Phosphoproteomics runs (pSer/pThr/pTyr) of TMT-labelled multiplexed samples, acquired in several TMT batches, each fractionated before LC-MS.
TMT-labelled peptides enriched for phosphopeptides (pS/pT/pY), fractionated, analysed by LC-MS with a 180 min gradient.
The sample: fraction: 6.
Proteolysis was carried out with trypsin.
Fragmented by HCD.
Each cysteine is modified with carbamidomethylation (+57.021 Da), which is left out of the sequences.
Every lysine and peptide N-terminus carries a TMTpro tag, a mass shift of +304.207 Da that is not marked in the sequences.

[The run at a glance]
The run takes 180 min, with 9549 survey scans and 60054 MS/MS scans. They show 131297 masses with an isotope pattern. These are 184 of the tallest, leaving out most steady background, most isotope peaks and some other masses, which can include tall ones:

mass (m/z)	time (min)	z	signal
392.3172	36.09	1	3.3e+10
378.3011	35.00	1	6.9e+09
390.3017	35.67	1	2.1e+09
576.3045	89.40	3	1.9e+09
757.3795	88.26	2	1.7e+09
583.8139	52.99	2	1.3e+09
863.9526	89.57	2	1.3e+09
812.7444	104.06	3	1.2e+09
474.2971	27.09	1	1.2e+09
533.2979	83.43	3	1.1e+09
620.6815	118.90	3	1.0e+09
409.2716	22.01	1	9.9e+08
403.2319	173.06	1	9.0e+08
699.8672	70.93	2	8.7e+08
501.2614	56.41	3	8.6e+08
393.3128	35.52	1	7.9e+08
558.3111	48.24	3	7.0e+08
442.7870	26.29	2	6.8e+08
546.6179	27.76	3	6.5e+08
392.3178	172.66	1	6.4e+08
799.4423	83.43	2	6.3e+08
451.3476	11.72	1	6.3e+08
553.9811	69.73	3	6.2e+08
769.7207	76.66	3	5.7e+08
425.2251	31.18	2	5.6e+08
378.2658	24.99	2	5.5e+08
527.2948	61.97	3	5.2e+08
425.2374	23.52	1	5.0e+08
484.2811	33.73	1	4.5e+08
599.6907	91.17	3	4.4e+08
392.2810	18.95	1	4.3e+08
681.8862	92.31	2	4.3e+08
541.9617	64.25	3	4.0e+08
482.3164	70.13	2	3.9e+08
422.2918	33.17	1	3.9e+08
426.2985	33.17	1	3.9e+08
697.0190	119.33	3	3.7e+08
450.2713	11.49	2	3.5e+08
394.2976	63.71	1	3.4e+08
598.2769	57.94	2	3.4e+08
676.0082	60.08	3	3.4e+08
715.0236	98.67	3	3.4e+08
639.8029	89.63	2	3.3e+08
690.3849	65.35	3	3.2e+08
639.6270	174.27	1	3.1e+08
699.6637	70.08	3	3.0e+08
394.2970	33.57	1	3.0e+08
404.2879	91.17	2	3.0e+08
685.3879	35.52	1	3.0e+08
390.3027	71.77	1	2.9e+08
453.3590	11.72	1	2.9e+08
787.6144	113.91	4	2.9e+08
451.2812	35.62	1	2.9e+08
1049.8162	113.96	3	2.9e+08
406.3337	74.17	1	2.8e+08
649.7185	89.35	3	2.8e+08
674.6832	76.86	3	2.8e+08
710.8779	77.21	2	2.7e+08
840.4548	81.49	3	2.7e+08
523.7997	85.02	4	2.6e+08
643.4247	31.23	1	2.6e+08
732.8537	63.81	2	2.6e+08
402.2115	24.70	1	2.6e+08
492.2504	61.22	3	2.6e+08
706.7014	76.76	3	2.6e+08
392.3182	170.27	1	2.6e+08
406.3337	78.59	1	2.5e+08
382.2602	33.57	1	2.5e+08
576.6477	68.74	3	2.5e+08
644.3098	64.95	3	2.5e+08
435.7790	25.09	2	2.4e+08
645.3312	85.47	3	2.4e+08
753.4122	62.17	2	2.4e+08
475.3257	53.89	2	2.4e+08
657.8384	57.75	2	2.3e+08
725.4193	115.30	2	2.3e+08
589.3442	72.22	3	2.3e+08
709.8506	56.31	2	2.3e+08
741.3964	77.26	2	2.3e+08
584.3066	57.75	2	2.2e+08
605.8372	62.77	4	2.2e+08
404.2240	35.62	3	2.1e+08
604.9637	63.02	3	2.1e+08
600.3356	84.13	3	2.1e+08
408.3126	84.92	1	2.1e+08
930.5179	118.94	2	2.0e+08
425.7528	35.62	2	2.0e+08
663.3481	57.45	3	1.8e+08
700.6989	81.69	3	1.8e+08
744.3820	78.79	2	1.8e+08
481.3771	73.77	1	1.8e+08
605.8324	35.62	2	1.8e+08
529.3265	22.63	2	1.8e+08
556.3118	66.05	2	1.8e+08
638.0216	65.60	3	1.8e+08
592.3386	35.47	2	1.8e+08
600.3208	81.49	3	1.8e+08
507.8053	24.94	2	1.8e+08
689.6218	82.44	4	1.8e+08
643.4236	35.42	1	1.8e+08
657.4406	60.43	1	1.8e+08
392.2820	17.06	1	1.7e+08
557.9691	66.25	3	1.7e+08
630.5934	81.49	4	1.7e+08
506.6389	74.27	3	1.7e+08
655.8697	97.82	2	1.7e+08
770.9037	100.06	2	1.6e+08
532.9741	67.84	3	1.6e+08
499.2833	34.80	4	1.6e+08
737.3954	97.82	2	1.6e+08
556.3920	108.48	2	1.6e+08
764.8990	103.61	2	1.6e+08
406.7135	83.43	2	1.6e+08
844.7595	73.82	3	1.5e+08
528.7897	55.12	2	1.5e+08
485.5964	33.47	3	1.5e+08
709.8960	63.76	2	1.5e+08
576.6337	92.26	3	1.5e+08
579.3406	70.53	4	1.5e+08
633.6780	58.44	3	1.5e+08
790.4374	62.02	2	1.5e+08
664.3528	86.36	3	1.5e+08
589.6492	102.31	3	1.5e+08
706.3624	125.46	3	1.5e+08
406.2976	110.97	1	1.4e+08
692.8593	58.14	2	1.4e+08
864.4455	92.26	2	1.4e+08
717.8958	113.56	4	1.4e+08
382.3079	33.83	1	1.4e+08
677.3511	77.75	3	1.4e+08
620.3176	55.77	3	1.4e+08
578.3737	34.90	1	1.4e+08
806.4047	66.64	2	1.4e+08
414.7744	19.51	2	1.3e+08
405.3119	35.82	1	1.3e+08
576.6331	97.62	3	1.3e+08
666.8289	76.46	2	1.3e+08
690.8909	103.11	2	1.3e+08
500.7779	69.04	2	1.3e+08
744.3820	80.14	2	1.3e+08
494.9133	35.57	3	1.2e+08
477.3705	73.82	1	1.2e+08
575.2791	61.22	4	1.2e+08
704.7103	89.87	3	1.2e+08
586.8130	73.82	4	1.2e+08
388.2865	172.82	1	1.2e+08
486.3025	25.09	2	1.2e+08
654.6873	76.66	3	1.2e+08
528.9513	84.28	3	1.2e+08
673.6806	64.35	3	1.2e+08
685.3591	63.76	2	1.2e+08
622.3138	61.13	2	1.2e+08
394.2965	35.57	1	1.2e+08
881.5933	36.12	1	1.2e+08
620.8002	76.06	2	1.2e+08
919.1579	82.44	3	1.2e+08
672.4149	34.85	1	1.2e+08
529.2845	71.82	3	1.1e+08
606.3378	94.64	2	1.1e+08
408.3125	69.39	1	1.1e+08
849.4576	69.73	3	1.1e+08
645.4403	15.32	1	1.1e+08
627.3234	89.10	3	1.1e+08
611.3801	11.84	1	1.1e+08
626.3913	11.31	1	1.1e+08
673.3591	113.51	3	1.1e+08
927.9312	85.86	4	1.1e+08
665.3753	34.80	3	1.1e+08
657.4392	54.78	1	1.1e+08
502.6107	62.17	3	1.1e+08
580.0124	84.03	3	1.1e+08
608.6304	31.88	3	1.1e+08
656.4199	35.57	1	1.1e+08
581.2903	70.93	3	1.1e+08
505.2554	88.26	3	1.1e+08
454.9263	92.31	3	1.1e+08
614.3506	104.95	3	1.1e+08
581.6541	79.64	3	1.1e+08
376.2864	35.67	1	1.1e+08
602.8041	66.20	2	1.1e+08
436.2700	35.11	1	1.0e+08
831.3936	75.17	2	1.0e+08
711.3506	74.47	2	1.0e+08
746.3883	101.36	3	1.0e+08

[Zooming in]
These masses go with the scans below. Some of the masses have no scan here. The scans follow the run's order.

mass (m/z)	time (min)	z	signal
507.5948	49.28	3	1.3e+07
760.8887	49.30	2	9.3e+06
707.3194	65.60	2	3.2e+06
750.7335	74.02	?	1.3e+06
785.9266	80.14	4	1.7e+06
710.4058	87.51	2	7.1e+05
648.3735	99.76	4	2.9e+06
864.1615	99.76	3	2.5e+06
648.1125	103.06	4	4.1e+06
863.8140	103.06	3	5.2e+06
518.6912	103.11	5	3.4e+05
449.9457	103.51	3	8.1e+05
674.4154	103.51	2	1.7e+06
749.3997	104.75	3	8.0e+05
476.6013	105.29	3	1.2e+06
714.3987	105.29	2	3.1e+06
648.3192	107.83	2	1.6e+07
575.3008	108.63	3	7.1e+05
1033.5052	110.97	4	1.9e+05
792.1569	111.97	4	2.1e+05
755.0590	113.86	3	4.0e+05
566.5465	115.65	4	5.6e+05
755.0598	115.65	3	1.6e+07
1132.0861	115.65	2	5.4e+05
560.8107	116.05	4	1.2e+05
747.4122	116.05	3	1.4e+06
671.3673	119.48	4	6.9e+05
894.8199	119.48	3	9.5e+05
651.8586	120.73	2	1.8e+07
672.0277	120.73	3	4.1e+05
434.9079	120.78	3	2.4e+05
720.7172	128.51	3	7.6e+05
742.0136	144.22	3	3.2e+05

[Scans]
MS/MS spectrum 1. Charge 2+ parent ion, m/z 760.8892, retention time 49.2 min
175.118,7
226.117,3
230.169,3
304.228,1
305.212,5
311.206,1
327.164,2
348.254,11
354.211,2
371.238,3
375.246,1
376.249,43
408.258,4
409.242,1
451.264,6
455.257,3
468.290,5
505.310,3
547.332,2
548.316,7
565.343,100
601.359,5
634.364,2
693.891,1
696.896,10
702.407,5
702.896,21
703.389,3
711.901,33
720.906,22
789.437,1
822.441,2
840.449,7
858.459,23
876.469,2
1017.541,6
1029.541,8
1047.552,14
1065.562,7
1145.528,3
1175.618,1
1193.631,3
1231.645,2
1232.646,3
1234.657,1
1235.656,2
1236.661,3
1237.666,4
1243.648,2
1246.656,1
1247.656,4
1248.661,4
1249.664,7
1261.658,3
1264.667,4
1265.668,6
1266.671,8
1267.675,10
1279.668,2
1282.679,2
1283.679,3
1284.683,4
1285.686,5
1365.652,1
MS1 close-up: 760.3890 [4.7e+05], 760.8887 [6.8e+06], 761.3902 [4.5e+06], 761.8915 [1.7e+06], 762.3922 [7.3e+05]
Peak identities: 175.118 (y1); 371.238 (y3); 468.290 (y4); 565.343 (y5); 1145.528 (y10); 376.249 (b1); 601.359 (b3); 702.407 (b4); 789.437 (b5); 354.211 (y3-NH3); 451.264 (y4-NH3); 548.316 (y5-NH3); 634.364 (y6-H3PO4); 822.441 (y8-H3PO4); 1047.552 (y10-H3PO4); 858.459 (b6-H3PO4); 348.254 (a1); 711.901 (precursor-H3PO4 2+); 226.117 (int PQ); 327.164 (int PQT); 305.212 (tag ion)
Peptide call: APQTSS[+79.9663]PPPVR
Certainty: 0.99

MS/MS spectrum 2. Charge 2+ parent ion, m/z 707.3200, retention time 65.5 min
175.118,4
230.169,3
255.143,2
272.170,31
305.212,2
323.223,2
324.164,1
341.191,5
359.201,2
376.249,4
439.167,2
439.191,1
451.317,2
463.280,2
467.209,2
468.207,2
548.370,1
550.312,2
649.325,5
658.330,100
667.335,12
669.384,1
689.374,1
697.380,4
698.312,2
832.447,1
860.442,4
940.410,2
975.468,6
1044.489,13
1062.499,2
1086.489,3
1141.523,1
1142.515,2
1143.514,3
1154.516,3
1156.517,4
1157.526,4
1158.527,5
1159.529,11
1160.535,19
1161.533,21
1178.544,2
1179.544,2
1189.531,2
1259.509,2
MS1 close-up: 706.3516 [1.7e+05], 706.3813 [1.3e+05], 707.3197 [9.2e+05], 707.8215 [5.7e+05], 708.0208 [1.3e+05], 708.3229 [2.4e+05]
Peak identities: 175.118 (y1); 272.170 (y2); 439.167 (y3); 376.249 (b1); 463.280 (b2); 550.312 (b3); 697.380 (b4); 860.442 (b5); 975.468 (b6); 255.143 (y2-NH3); 341.191 (y3-H3PO4); 940.410 (y8-H3PO4); 1044.489 (b7-H3PO4); 669.384 (a4); 832.447 (a5); 658.330 (precursor-H3PO4 2+); 698.312 (precursor-H2O 2+); 305.212 (tag ion)
Peptide call: ASSFYDS[+79.9663]PR
Certainty: 0.99

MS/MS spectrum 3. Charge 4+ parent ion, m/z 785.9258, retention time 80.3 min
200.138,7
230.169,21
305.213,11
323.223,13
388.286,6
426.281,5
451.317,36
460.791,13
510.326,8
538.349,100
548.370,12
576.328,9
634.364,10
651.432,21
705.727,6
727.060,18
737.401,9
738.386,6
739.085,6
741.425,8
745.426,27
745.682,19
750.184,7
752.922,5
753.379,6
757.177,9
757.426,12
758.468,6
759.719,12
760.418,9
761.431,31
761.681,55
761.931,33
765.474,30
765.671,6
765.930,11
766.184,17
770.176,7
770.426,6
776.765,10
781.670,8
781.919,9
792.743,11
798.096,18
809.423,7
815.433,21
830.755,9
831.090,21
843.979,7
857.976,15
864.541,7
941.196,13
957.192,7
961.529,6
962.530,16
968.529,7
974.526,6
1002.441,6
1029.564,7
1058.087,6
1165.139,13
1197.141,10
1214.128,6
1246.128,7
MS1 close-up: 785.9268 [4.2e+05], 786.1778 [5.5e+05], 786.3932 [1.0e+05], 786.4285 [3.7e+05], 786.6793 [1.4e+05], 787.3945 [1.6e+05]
Peak identities: 451.317 (y1); 538.349 (y2); 651.432 (y3); 765.474 (y4); 864.541 (y5); 576.328 (y8 2+); 426.281 (b2 2+); 759.719 (b15 3+); 792.743 (b16 3+); 830.755 (b17 3+); 460.791 (b3-H3PO4 2+); 510.326 (b4-H3PO4 2+); 761.431 (precursor-H3PO4 4+); 781.670 (precursor-NH3 4+); 305.213 (tag ion); 761.681 (precursor-H3PO4 4+ isotope); 761.931 (precursor-H3PO4 4+ 2nd isotope); 781.919 (precursor-NH3 4+ isotope); 831.090 (b17 3+ isotope)
Peptide call: KNS[+79.9663]VSINRPAM[+15.9949]SASEVNISK
Certainty: 0.85

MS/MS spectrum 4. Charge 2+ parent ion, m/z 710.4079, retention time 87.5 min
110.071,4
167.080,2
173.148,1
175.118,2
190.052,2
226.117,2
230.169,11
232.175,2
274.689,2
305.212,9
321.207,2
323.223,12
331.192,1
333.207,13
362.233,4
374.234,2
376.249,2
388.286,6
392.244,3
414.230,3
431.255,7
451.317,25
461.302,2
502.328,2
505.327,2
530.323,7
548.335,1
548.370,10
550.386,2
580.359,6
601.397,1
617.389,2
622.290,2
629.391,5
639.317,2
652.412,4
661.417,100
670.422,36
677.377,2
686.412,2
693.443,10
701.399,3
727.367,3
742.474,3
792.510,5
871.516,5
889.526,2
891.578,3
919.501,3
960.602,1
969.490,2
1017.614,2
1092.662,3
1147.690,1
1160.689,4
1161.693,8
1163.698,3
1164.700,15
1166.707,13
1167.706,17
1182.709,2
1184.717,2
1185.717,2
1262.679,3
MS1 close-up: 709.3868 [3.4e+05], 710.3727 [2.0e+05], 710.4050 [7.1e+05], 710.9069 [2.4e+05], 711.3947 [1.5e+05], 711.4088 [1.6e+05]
Peak identities: 451.317 (y1); 580.359 (y2); 693.443 (y3); 792.510 (y4); 891.578 (y5); 362.233 (b1); 727.367 (b4); 969.490 (b6); 960.602 (y6-H3PO4); 431.255 (b2-H3PO4); 530.323 (b3-H3PO4); 629.391 (b4-H3PO4); 742.474 (b5-H3PO4); 871.516 (b6-H3PO4); 661.417 (precursor-H3PO4 2+); 701.399 (precursor-H2O 2+); 305.212 (tag ion)
Peptide call: GS[+79.9663]VVLEK
Certainty: 0.99

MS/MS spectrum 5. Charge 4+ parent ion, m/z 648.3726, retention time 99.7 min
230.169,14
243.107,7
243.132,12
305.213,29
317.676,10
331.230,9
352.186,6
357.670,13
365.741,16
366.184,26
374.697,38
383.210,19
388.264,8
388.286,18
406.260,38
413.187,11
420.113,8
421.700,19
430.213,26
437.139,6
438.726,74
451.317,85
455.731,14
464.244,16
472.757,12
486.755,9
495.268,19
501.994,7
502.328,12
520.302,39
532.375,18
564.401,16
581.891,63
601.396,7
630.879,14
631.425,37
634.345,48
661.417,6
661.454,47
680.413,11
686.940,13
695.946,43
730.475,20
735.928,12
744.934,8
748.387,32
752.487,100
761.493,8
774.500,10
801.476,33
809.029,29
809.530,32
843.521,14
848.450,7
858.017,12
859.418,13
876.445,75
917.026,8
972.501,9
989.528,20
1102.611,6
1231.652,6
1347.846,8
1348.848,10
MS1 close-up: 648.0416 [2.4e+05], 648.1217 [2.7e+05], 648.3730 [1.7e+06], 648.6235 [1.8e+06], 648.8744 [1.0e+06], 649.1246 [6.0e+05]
Peak identities: 451.317 (y1); 564.401 (y2); 661.454 (y3); 331.230 (y3 2+); 630.879 (y5 2+); 680.413 (y6 2+); 744.934 (y7 2+); 801.476 (y8 2+); 858.017 (y9 2+); 406.260 (b1); 520.302 (b2); 634.345 (b3); 748.387 (b4); 876.445 (b5); 989.528 (b6); 1102.611 (b7); 1231.652 (b8); 730.475 (y4-H3PO4); 365.741 (y4-H3PO4 2+); 581.891 (y5-H3PO4 2+); 631.425 (y6-H3PO4 2+); 695.946 (y7-H3PO4 2+); 735.928 (y7-H2O 2+); 752.487 (y8-H3PO4 2+); 809.029 (y9-H3PO4 2+); 859.418 (b5-NH3); 972.501 (b6-NH3); 848.450 (a5); 243.107 (int NQ); 243.132 (int LE); 532.375 (int VK); 661.417 (int EVK); 774.500 (int LEVK); 305.213 (tag ion); 809.530 (y9-H3PO4 2+ isotope)
Peptide call: TNNNQILEVKS[+79.9663]PIK
Certainty: 0.99

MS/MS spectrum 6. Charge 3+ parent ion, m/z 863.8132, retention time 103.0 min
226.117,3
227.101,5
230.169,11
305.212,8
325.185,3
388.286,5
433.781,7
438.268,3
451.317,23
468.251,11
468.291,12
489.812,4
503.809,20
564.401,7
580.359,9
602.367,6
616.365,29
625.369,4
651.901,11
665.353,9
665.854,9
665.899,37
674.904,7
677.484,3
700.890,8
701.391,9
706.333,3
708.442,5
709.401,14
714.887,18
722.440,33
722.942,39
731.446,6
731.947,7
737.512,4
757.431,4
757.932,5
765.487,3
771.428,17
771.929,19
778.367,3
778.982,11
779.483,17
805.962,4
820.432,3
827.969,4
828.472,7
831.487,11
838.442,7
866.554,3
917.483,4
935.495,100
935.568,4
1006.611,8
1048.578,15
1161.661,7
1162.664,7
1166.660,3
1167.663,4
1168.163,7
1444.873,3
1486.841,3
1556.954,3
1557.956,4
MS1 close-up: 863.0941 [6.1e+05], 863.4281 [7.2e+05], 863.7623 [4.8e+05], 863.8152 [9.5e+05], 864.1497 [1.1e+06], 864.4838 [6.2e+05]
Peak identities: 451.317 (y1); 580.359 (y2); 709.401 (y3); 838.442 (y4); 935.495 (y5); 468.251 (y5 2+); 1048.578 (y6); 1161.661 (y7); 737.512 (b1); 866.554 (b2); 433.781 (b2 2+); 665.353 (b6 2+); 714.887 (b7 2+); 771.428 (b8 2+); 827.969 (b9 2+); 820.432 (y4-H2O); 917.483 (y5-H2O); 935.568 (b3-H3PO4); 468.291 (b3-H3PO4 2+); 1006.611 (b4-H3PO4); 503.809 (b4-H3PO4 2+); 616.365 (b6-H3PO4 2+); 665.899 (b7-H3PO4 2+); 722.440 (b8-H3PO4 2+); 1556.954 (b9-H3PO4); 778.982 (b9-H3PO4 2+); 226.117 (int PQ); 227.101 (int PE); 325.185 (int PQV); 438.268 (int PQVL); 305.212 (tag ion); 665.854 (b6 2+ isotope); 722.942 (b8-H3PO4 2+ isotope); 771.929 (b8 2+ isotope); 779.483 (b9-H3PO4 2+ isotope); 828.472 (b9 2+ isotope); 1162.664 (y7 isotope); 1557.956 (b9-H3PO4 isotope)
Peptide call: KES[+79.9663]APQVLLPEEEK
Certainty: 0.99

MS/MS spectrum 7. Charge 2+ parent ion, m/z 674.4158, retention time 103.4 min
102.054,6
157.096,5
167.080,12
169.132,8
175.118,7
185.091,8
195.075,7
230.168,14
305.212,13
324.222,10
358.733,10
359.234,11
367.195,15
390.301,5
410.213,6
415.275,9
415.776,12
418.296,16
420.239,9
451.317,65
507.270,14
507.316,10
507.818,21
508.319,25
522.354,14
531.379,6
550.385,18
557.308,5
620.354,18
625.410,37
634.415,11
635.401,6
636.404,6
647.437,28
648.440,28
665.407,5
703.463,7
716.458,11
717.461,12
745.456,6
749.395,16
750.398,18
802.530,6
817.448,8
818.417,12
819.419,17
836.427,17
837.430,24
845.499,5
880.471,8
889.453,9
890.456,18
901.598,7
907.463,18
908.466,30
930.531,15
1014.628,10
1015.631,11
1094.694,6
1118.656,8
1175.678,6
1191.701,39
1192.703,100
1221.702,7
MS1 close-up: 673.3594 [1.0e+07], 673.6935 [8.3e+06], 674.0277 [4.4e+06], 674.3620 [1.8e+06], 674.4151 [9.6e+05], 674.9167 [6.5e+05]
Peak identities: 175.118 (y1); 817.448 (y8); 930.531 (y9); 418.296 (b1); 531.379 (b2); 703.463 (b4); 802.530 (b5); 901.598 (b6); 390.301 (a1); 665.407 (precursor-H2O 2+); 305.212 (tag ion)
Peptide call: LLATVVSGQR
Certainty: 0.90

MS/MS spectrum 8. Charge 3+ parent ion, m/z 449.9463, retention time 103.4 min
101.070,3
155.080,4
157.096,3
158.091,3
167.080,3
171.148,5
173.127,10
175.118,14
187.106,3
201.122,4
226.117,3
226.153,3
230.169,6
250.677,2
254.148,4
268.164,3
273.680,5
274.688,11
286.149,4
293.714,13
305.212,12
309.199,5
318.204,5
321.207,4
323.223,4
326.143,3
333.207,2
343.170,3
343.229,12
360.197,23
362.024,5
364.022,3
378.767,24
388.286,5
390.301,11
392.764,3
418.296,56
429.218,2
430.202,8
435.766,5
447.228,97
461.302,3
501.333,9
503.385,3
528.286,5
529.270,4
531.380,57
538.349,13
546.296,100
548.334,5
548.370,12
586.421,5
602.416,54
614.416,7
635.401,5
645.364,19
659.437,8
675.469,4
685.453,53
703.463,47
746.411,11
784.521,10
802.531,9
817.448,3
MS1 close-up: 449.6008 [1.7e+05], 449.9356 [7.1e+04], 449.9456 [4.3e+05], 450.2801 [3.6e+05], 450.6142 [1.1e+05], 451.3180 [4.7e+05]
Same neutral mass as scan 7, in a different charge state and at about the same time. The peaks in common include that scan's b1, b2, b4, b5, y1 and y8.
Peak identities: 175.118 (y1); 360.197 (y3); 447.228 (y4); 546.296 (y5); 645.364 (y6); 746.411 (y7); 817.448 (y8); 418.296 (b1); 531.380 (b2); 602.416 (b3); 703.463 (b4); 802.531 (b5); 158.091 (y1-NH3); 286.149 (y2-NH3); 343.170 (y3-NH3); 429.218 (y4-H2O); 430.202 (y4-NH3); 528.286 (y5-H2O); 529.270 (y5-NH3); 685.453 (b4-H2O); 784.521 (b5-H2O); 390.301 (a1); 503.385 (a2); 675.469 (a4); 173.127 (int TV-CO); 187.106 (int VS); 201.122 (int TV); 101.070 (imm. Q); 305.212 (tag ion)
Peptide call: LLATVVSGQR
Certainty: 0.99

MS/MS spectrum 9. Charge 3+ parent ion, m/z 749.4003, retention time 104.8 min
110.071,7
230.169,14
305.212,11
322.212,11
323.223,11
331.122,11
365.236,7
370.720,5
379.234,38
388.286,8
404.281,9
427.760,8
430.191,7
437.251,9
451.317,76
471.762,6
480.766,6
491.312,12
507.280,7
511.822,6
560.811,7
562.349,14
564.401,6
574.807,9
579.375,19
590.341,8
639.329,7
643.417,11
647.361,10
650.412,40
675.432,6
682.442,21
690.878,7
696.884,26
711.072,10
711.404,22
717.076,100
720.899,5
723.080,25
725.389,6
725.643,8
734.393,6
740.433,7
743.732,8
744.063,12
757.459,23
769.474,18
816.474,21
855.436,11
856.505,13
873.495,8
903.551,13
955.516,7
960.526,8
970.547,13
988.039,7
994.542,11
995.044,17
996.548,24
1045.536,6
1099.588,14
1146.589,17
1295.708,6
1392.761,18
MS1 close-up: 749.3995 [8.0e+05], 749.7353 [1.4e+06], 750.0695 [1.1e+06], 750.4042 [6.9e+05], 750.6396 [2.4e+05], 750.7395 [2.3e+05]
Peak identities: 451.317 (y1); 579.375 (y2); 650.412 (y3); 404.281 (b1); 491.312 (b2); 816.474 (b5); 873.495 (b6); 960.526 (b7); 1146.589 (b9); 562.349 (y2-NH3); 903.551 (y6-H3PO4); 331.122 (int GSAD); 305.212 (tag ion)
Peptide call: VSPEVGSADVAS[+79.9663]IAQK
Certainty: 0.99

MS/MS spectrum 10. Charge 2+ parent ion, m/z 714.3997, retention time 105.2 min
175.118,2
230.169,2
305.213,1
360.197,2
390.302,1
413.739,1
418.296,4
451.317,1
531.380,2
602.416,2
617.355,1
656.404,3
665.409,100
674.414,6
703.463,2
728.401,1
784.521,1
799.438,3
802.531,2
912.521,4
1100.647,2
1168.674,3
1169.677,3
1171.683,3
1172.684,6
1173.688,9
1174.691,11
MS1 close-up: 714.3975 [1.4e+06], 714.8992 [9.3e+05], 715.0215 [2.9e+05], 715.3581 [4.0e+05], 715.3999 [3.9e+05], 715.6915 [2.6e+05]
Against scan 8, this peptide measures about 79.97 Da heavier. Recurring here: scan 8's b1, b2, b3, b4, b5, y1 and y3.
Peak identities: 175.118 (y1); 360.197 (y3); 418.296 (b1); 531.380 (b2); 602.416 (b3); 703.463 (b4); 802.531 (b5); 728.401 (y7-H3PO4); 799.438 (y8-H3PO4); 912.521 (y9-H3PO4); 784.521 (b5-H2O); 390.302 (a1); 665.409 (precursor-H3PO4 2+); 305.213 (tag ion)
Peptide call: LLATVVS[+79.9663]GQR
Certainty: 0.99

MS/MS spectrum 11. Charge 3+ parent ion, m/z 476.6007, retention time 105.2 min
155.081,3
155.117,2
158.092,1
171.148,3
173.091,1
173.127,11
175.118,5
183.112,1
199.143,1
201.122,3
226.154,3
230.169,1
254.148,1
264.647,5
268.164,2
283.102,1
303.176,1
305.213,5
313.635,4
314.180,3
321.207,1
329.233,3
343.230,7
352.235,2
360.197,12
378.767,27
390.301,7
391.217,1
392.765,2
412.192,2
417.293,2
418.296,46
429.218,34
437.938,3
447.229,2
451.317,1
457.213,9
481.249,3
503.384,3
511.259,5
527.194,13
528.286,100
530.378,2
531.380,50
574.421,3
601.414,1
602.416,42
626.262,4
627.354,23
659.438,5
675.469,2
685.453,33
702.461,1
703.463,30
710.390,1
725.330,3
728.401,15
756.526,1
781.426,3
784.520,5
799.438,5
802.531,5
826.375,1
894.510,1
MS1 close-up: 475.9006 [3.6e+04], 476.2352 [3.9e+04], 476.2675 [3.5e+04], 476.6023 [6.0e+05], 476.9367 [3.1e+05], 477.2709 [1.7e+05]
The same neutral mass as scan 10, in a different charge state and at about the same time. Recurring here: that scan's b1, b2, b3, b4, b5, y1 and y3.
Peak identities: 175.118 (y1); 303.176 (y2); 360.197 (y3); 527.194 (y4); 626.262 (y5); 313.635 (y5 2+); 725.330 (y6); 826.375 (y7); 418.296 (b1); 531.380 (b2); 602.416 (b3); 703.463 (b4); 802.531 (b5); 158.092 (y1-NH3); 429.218 (y4-H3PO4); 528.286 (y5-H3PO4); 264.647 (y5-H3PO4 2+); 627.354 (y6-H3PO4); 314.180 (y6-H3PO4 2+); 728.401 (y7-H3PO4); 799.438 (y8-H3PO4); 685.453 (b4-H2O); 784.520 (b5-H2O); 390.301 (a1); 503.384 (a2); 574.421 (a3); 675.469 (a4); 155.081 (int AT-H2O); 171.148 (int VV-CO); 173.091 (int AT); 173.127 (int TV-CO); 183.112 (int TV-H2O); 199.143 (int VV); 201.122 (int TV); 305.213 (tag ion)
Peptide call: LLATVVS[+79.9663]GQR
Certainty: 0.99

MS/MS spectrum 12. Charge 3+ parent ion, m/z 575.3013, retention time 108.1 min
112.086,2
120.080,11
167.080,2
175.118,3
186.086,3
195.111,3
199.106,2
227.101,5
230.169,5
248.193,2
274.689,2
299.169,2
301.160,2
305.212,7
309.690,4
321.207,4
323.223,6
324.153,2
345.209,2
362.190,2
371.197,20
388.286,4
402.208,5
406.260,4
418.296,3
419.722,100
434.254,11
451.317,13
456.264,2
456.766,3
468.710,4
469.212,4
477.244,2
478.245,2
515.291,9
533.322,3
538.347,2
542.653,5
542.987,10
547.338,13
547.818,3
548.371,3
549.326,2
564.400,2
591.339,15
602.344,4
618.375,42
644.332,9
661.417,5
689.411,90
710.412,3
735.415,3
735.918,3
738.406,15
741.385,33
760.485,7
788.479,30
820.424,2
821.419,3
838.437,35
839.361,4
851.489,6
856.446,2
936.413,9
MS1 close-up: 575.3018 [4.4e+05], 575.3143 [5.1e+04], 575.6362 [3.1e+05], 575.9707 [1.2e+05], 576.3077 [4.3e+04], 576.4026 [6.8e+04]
Peak identities: 175.118 (y1); 839.361 (y7); 936.413 (y8); 468.710 (y8 2+); 434.254 (b1); 547.338 (b2); 618.375 (b3); 689.411 (b4); 788.479 (b5); 301.160 (y3-H3PO4); 402.208 (y4-H3PO4); 515.291 (y5-H3PO4); 644.332 (y6-H3PO4); 741.385 (y7-H3PO4); 371.197 (y7-H3PO4 2+); 838.437 (y8-H3PO4); 419.722 (y8-H3PO4 2+); 406.260 (a1); 661.417 (a4); 760.485 (a5); 195.111 (int PP); 199.106 (int PE-CO); 227.101 (int PE); 324.153 (int PPE); 112.086 (imm. R-NH3); 305.212 (tag ion)
Peptide call: ELAAVPPELTGS[+79.9663]R
Certainty: 0.70
Other contenders: ELAAVPPELT[+79.9663]GSR (prob. 0.25)
Same sequence; the site is what is uncertain.

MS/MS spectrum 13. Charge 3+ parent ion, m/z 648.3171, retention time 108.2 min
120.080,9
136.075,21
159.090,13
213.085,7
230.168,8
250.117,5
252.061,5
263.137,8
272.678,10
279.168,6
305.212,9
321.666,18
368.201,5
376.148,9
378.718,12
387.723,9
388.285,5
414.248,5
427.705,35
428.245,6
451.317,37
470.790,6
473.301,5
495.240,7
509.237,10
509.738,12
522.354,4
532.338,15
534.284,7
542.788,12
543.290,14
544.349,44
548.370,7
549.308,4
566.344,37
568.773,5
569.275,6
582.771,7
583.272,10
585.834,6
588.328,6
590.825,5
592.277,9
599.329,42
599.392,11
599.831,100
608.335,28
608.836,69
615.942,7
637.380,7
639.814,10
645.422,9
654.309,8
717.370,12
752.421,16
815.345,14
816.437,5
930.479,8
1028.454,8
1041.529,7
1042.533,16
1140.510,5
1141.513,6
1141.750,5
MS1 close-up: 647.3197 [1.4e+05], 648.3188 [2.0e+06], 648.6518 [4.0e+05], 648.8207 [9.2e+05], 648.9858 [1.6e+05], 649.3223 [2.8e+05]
Peak identities: 451.317 (y1); 566.344 (y2); 752.421 (y3); 815.345 (b4); 1028.454 (b6); 368.201 (y3-NH3 2+); 473.301 (b2-H3PO4); 588.328 (b3-H3PO4); 717.370 (b4-H3PO4); 816.437 (b5-H3PO4); 930.479 (b6-H3PO4); 136.075 (imm. Y); 159.090 (imm. W); 305.212 (tag ion)
Peptide call: S[+79.9663]VDEVNYWDK
Certainty: 0.85

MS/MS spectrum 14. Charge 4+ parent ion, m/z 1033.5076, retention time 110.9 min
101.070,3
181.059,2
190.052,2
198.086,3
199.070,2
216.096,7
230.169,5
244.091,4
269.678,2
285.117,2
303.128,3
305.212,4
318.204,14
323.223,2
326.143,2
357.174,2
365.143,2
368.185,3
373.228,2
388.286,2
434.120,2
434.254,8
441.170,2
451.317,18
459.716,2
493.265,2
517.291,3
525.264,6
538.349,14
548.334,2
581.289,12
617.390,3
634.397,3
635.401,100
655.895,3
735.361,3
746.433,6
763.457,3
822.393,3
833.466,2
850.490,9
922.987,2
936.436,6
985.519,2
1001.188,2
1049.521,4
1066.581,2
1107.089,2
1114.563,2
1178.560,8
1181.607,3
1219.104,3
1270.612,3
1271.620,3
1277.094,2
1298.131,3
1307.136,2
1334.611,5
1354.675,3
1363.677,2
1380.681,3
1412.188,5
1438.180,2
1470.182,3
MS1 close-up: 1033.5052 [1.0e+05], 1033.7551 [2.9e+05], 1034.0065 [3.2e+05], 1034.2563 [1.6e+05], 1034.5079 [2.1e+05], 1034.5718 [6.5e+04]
Peak identities: 451.317 (y1); 538.349 (y2); 269.678 (y2 2+); 635.401 (y3); 318.204 (y3 2+); 763.457 (y4); 850.490 (y5); 434.254 (b1); 581.289 (b2); 735.361 (b4); 822.393 (b5); 936.436 (b6); 1049.521 (b7); 1178.560 (b8); 617.390 (y3-H2O); 746.433 (y4-NH3); 373.228 (y4-H2O 2+); 833.466 (y5-NH3); 517.291 (b2-CH4SO); 985.519 (b7-CH4SO); 1114.563 (b8-CH4SO); 1334.611 (b10-H3PO4); 198.086 (int QS-H2O); 216.096 (int QS); 244.091 (int DQ); 285.117 (int SQS-H2O); 303.128 (int SQS); 357.174 (int NIE); 101.070 (imm. Q); 305.212 (tag ion)
Peptide call: EM[+15.9949]PGSNIESS[+79.9663]PEVEERPAVLSALDQSQSQPSK
Certainty: 0.55
Other contenders: EM[+15.9949]PGSNIES[+79.9663]SPEVEERPAVLSALDQSQSQPSK (prob. 0.15); EM[+15.9949]PGSNIESSPEVEERPAVLS[+79.9663]ALDQSQSQPSK (prob. 0.05); EM[+15.9949]PGSNIESSPEVEERPAVLSALDQS[+79.9663]QSQPSK (prob. 0.05)
Same sequence; the site is what is uncertain.

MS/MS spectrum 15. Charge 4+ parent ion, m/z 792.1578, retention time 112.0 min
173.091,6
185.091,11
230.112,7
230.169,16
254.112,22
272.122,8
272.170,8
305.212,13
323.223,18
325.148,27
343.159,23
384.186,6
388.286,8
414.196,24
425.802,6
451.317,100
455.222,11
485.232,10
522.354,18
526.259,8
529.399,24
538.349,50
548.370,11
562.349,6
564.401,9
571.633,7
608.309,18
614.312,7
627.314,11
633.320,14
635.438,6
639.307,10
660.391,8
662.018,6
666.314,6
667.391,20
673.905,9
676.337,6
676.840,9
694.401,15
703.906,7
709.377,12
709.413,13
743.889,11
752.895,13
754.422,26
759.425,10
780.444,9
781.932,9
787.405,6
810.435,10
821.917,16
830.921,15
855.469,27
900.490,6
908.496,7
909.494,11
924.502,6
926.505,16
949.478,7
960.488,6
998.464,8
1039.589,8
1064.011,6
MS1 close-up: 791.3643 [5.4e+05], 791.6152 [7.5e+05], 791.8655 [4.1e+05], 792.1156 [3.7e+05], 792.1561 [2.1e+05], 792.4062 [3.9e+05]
Peak identities: 451.317 (y1); 538.349 (y2); 667.391 (y3); 754.422 (y4); 855.469 (y5); 926.505 (y6); 1039.589 (y7); 425.802 (b2 2+); 709.377 (b7 2+); 752.895 (b8 2+); 1064.011 (b14 2+); 908.496 (y6-H2O); 660.391 (b7-H3PO4 2+); 703.906 (b8-H3PO4 2+); 743.889 (b8-H2O 2+); 787.405 (b9-H2O 2+); 830.921 (b10-H3PO4 2+); 998.464 (b13-H2O 2+); 173.091 (int AT); 254.112 (int AEA-H2O); 272.122 (int AEA); 305.212 (tag ion)
Peptide call: KLT[+79.9663]AEADSSS[+79.9663]PTGILATSESK
Certainty: 0.40
Other contenders: KLT[+79.9663]AEADSS[+79.9663]SPTGILATSESK (prob. 0.40); KLT[+79.9663]AEADS[+79.9663]SSPTGILATSESK (prob. 0.10)
Same sequence; the site is what is uncertain.

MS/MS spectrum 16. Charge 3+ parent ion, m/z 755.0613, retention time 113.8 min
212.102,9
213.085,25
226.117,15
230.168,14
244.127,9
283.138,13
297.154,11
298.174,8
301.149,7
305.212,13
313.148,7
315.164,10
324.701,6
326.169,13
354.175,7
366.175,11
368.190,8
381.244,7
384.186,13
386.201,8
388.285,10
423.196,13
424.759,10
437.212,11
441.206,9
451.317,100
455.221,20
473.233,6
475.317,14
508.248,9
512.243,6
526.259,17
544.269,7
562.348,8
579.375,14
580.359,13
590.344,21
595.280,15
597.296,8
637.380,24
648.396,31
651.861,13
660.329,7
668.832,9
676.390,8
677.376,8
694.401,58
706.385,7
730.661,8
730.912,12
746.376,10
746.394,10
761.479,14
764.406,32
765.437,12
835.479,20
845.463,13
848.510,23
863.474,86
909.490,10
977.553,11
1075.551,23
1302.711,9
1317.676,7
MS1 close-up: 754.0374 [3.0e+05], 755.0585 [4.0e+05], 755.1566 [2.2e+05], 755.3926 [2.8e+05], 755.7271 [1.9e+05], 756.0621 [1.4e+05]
Peak identities: 451.317 (y1); 579.375 (y2); 746.376 (y3); 475.317 (b2); 590.344 (b3); 677.376 (b4); 764.406 (b5); 863.474 (b6); 1075.551 (b8); 1317.676 (b10); 648.396 (y3-H3PO4); 324.701 (y3-H3PO4 2+); 761.479 (y4-H3PO4); 381.244 (y4-H3PO4 2+); 848.510 (y5-H3PO4); 424.759 (y5-H3PO4 2+); 977.553 (y6-H3PO4); 1302.711 (y9-H3PO4); 651.861 (y9-H3PO4 2+); 746.394 (b5-H2O); 845.463 (b6-H2O); 562.348 (a3); 835.479 (a6); 213.085 (int PD); 326.169 (int PDI); 305.212 (tag ion)
Peptide call: GIDSSVPDIESLS[+79.9663]QK
Certainty: 0.99

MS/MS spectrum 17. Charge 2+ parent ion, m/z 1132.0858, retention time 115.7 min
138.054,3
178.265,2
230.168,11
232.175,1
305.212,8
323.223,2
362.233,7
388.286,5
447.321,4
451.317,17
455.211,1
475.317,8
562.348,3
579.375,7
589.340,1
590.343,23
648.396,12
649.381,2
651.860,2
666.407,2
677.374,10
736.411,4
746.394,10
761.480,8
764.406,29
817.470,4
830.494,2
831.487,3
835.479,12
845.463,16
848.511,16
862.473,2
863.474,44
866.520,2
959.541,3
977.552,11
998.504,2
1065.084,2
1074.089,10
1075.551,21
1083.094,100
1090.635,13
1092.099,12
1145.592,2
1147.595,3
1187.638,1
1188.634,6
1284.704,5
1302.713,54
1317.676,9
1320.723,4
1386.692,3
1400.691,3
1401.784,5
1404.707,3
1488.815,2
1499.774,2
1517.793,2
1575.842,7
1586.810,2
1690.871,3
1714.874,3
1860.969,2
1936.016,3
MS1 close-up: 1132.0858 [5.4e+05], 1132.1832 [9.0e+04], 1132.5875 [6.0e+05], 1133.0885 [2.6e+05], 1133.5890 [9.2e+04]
Same neutral mass as scan 16, in a different charge state, but 2 min later. Recurring here: scan 16's b3, b4, b5, b6, b8, b10, y1 and y2.
Peak identities: 451.317 (y1); 579.375 (y2); 1400.691 (y9); 362.233 (b1); 475.317 (b2); 590.343 (b3); 677.374 (b4); 764.406 (b5); 863.474 (b6); 1075.551 (b8); 1188.634 (b9); 1317.676 (b10); 1404.707 (b11); 1517.793 (b12); 648.396 (y3-H3PO4); 761.480 (y4-H3PO4); 848.511 (y5-H3PO4); 977.552 (y6-H3PO4); 1090.635 (y7-H3PO4); 1302.713 (y9-H3PO4); 651.860 (y9-H3PO4 2+); 1401.784 (y10-H3PO4); 1488.815 (y11-H3PO4); 1575.842 (y12-H3PO4); 1690.871 (y13-H3PO4); 746.394 (b5-H2O); 845.463 (b6-H2O); 1386.692 (b11-H2O); 1714.874 (b14-H3PO4); 447.321 (a2); 562.348 (a3); 649.381 (a4); 736.411 (a5); 835.479 (a6); 1083.094 (precursor-H3PO4 2+); 455.211 (int PDIE); 305.212 (tag ion)
Peptide call: GIDSSVPDIESLS[+79.9663]QK
Certainty: 0.90

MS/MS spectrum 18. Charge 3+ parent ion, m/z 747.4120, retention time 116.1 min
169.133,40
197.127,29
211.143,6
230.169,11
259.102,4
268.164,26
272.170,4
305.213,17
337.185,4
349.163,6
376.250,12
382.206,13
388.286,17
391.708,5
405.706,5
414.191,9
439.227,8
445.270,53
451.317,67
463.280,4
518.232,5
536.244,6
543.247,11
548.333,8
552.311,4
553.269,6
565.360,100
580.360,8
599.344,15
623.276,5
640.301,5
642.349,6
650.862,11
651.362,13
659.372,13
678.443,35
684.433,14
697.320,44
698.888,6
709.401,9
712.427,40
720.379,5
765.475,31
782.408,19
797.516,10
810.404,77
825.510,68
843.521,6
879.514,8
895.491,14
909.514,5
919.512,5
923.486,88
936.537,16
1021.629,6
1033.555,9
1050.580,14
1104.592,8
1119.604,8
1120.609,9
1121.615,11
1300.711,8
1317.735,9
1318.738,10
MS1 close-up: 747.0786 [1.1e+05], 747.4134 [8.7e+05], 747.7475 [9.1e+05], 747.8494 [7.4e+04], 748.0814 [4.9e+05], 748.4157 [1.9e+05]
Peak identities: 451.317 (y1); 565.360 (y2); 678.443 (y3); 765.475 (y4); 879.514 (y5); 936.537 (y6); 1050.580 (y7); 1121.615 (y8); 1317.735 (y10); 659.372 (y10 2+); 376.250 (b1); 543.247 (b2); 640.301 (b3); 697.320 (b4); 810.404 (b5); 923.486 (b6); 1119.604 (b8); 548.333 (y2-NH3); 919.512 (y6-NH3); 1033.555 (y7-NH3); 1104.592 (y8-NH3); 552.311 (y8-H2O 2+); 1300.711 (y10-NH3); 650.862 (y10-NH3 2+); 445.270 (b2-H3PO4); 599.344 (b4-H3PO4); 712.427 (b5-H3PO4); 825.510 (b6-H3PO4); 1021.629 (b8-H3PO4); 782.408 (a5); 895.491 (a6); 1120.609 (precursor 2+); 169.133 (int PV-CO); 197.127 (int PV); 211.143 (int LP); 259.102 (int GNS); 268.164 (int PGL); 382.206 (int PVAN); 439.227 (int PVANG); 553.269 (int PVANGN); 305.213 (tag ion); 651.362 (y10-NH3 2+ isotope); 1318.738 (y10 isotope)
Peptide call: AS[+79.9663]PGLLPVANGNSLNK
Certainty: 0.99

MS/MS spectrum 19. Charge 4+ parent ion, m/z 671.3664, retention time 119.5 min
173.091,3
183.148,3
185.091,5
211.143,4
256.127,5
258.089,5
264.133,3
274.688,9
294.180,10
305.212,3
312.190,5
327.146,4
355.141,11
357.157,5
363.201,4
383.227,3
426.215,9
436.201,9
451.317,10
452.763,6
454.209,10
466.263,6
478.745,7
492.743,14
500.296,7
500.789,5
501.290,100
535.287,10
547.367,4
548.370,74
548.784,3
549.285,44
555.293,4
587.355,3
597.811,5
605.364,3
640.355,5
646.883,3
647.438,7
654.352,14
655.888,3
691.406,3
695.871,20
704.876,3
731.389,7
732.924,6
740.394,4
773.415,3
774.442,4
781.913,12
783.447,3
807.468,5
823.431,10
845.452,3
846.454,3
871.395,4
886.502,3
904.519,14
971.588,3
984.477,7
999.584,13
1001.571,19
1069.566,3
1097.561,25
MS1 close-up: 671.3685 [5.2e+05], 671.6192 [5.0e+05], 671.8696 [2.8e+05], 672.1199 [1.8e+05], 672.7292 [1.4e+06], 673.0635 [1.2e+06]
Peak identities: 451.317 (y1); 548.370 (y2); 274.688 (y2 2+); 647.438 (y3); 807.468 (y4); 904.519 (y5); 452.763 (y5 2+); 1001.571 (y6); 501.290 (y6 2+); 871.395 (b5); 436.201 (b5 2+); 984.477 (b6); 492.743 (b6 2+); 1097.561 (b7); 549.285 (b7 2+); 597.811 (b8 2+); 654.352 (b9 2+); 704.876 (b10 2+); 740.394 (b11 2+); 587.355 (b3-H3PO4); 294.180 (b3-H3PO4 2+); 773.415 (b5-H3PO4); 886.502 (b6-H3PO4); 999.584 (b7-H3PO4); 500.296 (b7-H3PO4 2+); 605.364 (b9-H3PO4 2+); 655.888 (b10-H3PO4 2+); 695.871 (b10-H2O 2+); 691.406 (b11-H3PO4 2+); 731.389 (b11-H2O 2+); 781.913 (b12-H2O 2+); 1069.566 (a7); 173.091 (int TA); 183.148 (int IP-CO); 211.143 (int IP); 258.089 (int PC); 312.190 (int PLT); 355.141 (int PPC); 357.157 (int PCV); 383.227 (int PLTA); 454.209 (int PPCV); 305.212 (tag ion)
Peptide call: RGS[+79.9663]ADIIPLTATTPPCVPK
Certainty: 0.98

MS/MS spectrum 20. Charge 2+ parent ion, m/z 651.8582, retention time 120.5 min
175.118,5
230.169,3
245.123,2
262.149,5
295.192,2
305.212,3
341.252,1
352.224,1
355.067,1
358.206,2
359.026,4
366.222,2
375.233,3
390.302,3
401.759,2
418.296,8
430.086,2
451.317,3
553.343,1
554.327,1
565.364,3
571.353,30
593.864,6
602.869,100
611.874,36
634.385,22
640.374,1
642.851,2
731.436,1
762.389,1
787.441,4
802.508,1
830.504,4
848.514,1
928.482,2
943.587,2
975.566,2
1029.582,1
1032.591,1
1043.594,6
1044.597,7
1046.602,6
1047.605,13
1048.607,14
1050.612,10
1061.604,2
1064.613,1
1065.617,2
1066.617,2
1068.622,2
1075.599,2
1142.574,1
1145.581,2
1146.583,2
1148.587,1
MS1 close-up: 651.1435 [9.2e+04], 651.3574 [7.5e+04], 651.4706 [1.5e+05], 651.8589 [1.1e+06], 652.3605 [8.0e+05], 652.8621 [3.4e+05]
Peak identities: 175.118 (y1); 262.149 (y2); 375.233 (y3); 571.353 (y5); 418.296 (b1); 565.364 (b2); 928.482 (b5); 245.123 (y2-NH3); 358.206 (y3-NH3); 553.343 (y5-H2O); 554.327 (y5-NH3); 640.374 (y6-H3PO4); 787.441 (y7-H3PO4); 634.385 (b3-H3PO4); 731.436 (b4-H3PO4); 830.504 (b5-H3PO4); 943.587 (b6-H3PO4); 390.302 (a1); 602.869 (precursor-H3PO4 2+); 642.851 (precursor-H2O 2+); 305.212 (tag ion)
Peptide call: LFS[+79.9663]PVISR
Certainty: 0.99

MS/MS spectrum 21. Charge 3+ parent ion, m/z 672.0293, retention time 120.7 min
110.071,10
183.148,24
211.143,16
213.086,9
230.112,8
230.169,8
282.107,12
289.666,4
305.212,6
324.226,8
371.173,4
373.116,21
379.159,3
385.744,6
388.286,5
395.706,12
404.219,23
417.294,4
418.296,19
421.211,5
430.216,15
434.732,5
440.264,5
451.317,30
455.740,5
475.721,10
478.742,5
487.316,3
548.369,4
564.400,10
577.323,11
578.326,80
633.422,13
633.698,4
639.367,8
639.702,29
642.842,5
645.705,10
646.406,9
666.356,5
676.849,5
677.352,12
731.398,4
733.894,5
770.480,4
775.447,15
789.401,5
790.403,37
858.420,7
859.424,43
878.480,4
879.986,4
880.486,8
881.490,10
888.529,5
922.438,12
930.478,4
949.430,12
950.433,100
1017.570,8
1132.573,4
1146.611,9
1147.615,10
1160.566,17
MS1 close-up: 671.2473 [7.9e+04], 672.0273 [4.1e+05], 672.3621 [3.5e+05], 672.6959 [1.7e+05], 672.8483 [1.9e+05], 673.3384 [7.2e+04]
Peak identities: 451.317 (y1); 564.400 (y2); 731.398 (y3); 434.732 (y4 2+); 418.296 (b1); 646.406 (b3); 775.447 (b4); 888.529 (b5); 1017.570 (b6); 1146.611 (b7); 633.422 (y3-H3PO4); 770.480 (y4-H3PO4); 385.744 (y4-H3PO4 2+); 676.849 (b9-H3PO4 2+); 639.367 (precursor-H3PO4 3+); 666.356 (precursor-NH3 3+); 110.071 (imm. H); 305.212 (tag ion); 1147.615 (b7 isotope)
Peptide call: ILDEIEEHS[+79.9663]IK
Certainty: 0.99

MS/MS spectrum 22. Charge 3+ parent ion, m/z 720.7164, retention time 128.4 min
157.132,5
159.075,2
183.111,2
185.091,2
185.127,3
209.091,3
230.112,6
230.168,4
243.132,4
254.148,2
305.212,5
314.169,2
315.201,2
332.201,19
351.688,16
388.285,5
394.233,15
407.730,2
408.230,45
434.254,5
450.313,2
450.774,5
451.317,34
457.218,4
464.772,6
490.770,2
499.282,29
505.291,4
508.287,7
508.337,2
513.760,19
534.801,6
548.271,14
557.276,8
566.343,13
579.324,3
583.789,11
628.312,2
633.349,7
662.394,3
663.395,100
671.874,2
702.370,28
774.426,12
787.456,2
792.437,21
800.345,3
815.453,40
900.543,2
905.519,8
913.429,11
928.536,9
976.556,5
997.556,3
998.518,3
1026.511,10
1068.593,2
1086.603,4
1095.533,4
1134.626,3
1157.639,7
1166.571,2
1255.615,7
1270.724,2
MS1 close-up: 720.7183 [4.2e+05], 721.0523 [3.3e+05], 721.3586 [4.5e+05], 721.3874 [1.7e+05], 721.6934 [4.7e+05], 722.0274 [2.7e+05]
Peak identities: 451.317 (y1); 566.343 (y2); 663.395 (y3); 332.201 (y3 2+); 792.437 (y4); 905.519 (y5); 976.556 (y6); 1134.626 (y8); 434.254 (b1); 505.291 (b2); 633.349 (b3); 800.345 (b4); 913.429 (b5); 1026.511 (b6); 1255.615 (b9); 774.426 (y4-H2O); 702.370 (b4-H3PO4); 815.453 (b5-H3PO4); 928.536 (b6-H3PO4); 1095.533 (b7-H2O); 1086.603 (b8-H3PO4); 1166.571 (b8-H2O); 1157.639 (b9-H3PO4); 1270.724 (b10-H3PO4); 998.518 (a6); 157.132 (int AI-CO); 159.075 (int SA); 185.127 (int AI); 230.112 (int SAA); 243.132 (int IE); 314.169 (int AIE); 305.212 (tag ion)
Peptide call: EAQS[+79.9663]LISAAIEPDK
Certainty: 0.99

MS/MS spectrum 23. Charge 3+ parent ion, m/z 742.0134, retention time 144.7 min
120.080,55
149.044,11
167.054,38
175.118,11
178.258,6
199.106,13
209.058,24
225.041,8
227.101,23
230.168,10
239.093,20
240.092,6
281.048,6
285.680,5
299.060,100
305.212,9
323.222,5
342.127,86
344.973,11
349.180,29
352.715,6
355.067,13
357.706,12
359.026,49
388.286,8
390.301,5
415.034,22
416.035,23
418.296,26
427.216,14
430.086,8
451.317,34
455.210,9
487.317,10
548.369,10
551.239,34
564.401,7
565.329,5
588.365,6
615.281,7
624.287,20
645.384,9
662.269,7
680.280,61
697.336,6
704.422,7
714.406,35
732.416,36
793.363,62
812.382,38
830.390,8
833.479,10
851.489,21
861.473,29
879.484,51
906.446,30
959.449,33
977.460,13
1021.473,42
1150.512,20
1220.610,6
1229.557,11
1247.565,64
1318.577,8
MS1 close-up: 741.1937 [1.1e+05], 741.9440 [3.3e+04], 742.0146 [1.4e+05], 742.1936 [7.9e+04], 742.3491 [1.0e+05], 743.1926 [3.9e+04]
Peak identities: 175.118 (y1); 349.180 (y3); 551.239 (y5); 680.280 (y6); 793.363 (y7); 906.446 (y8); 1021.473 (y9); 1150.512 (y10); 1247.565 (y11); 624.287 (y11 2+); 418.296 (b1); 830.390 (b5); 977.460 (b6); 1318.577 (b9); 662.269 (y6-H2O); 1229.557 (y11-H2O); 615.281 (y11-H2O 2+); 487.317 (b2-H3PO4); 588.365 (b3-H3PO4); 645.384 (b4-H3PO4); 732.416 (b5-H3PO4); 812.382 (b5-H2O); 879.484 (b6-H3PO4); 959.449 (b6-H2O); 1220.610 (b9-H3PO4); 390.301 (a1); 199.106 (int PE-CO); 227.101 (int PE); 342.127 (int PED); 455.210 (int PEDL); 697.336 (int PEDLLE); 120.080 (imm. F); 305.212 (tag ion)
Peptide call: LS[+79.9663]TGSFPEDLLESDSSR
Certainty: 0.75
Other contenders: LST[+79.9663]GSFPEDLLESDSSR (prob. 0.20)
Same sequence; the site is what is uncertain.

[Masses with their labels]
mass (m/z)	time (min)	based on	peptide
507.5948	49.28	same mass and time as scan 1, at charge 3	APQTSS[+79.9663]PPPVR
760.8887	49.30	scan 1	APQTSS[+79.9663]PPPVR
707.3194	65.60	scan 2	ASSFYDS[+79.9663]PR
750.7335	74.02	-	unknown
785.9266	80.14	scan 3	KNS[+79.9663]VSINRPAM[+15.9949]SASEVNISK
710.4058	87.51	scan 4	GS[+79.9663]VVLEK
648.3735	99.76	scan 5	TNNNQILEVKS[+79.9663]PIK
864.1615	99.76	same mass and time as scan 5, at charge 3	TNNNQILEVKS[+79.9663]PIK
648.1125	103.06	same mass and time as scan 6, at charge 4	KES[+79.9663]APQVLLPEEEK
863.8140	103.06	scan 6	KES[+79.9663]APQVLLPEEEK
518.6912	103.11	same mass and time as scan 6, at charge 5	KES[+79.9663]APQVLLPEEEK
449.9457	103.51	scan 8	LLATVVSGQR
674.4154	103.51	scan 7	LLATVVSGQR
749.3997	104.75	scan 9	VSPEVGSADVAS[+79.9663]IAQK
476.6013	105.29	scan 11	LLATVVS[+79.9663]GQR
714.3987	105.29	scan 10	LLATVVS[+79.9663]GQR
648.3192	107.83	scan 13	S[+79.9663]VDEVNYWDK
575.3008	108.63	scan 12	ELAAVPPELTGS[+79.9663]R (site uncertain)
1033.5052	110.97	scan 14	EM[+15.9949]PGSNIESS[+79.9663]PEVEERPAVLSALDQSQSQPSK (site uncertain)
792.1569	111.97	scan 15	KLT[+79.9663]AEADSSS[+79.9663]PTGILATSESK (site uncertain)
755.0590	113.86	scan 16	GIDSSVPDIESLS[+79.9663]QK
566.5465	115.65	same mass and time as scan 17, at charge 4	GIDSSVPDIESLS[+79.9663]QK
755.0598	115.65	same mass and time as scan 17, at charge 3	GIDSSVPDIESLS[+79.9663]QK
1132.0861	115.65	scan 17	GIDSSVPDIESLS[+79.9663]QK
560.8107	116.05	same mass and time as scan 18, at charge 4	AS[+79.9663]PGLLPVANGNSLNK
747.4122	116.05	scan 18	AS[+79.9663]PGLLPVANGNSLNK
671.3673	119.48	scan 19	RGS[+79.9663]ADIIPLTATTPPCVPK
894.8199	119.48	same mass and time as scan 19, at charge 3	RGS[+79.9663]ADIIPLTATTPPCVPK
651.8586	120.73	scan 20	LFS[+79.9663]PVISR
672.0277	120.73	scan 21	ILDEIEEHS[+79.9663]IK
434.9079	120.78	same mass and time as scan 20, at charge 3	LFS[+79.9663]PVISR
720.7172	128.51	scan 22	EAQS[+79.9663]LISAAIEPDK
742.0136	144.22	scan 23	LS[+79.9663]TGSFPEDLLESDSSR (site uncertain)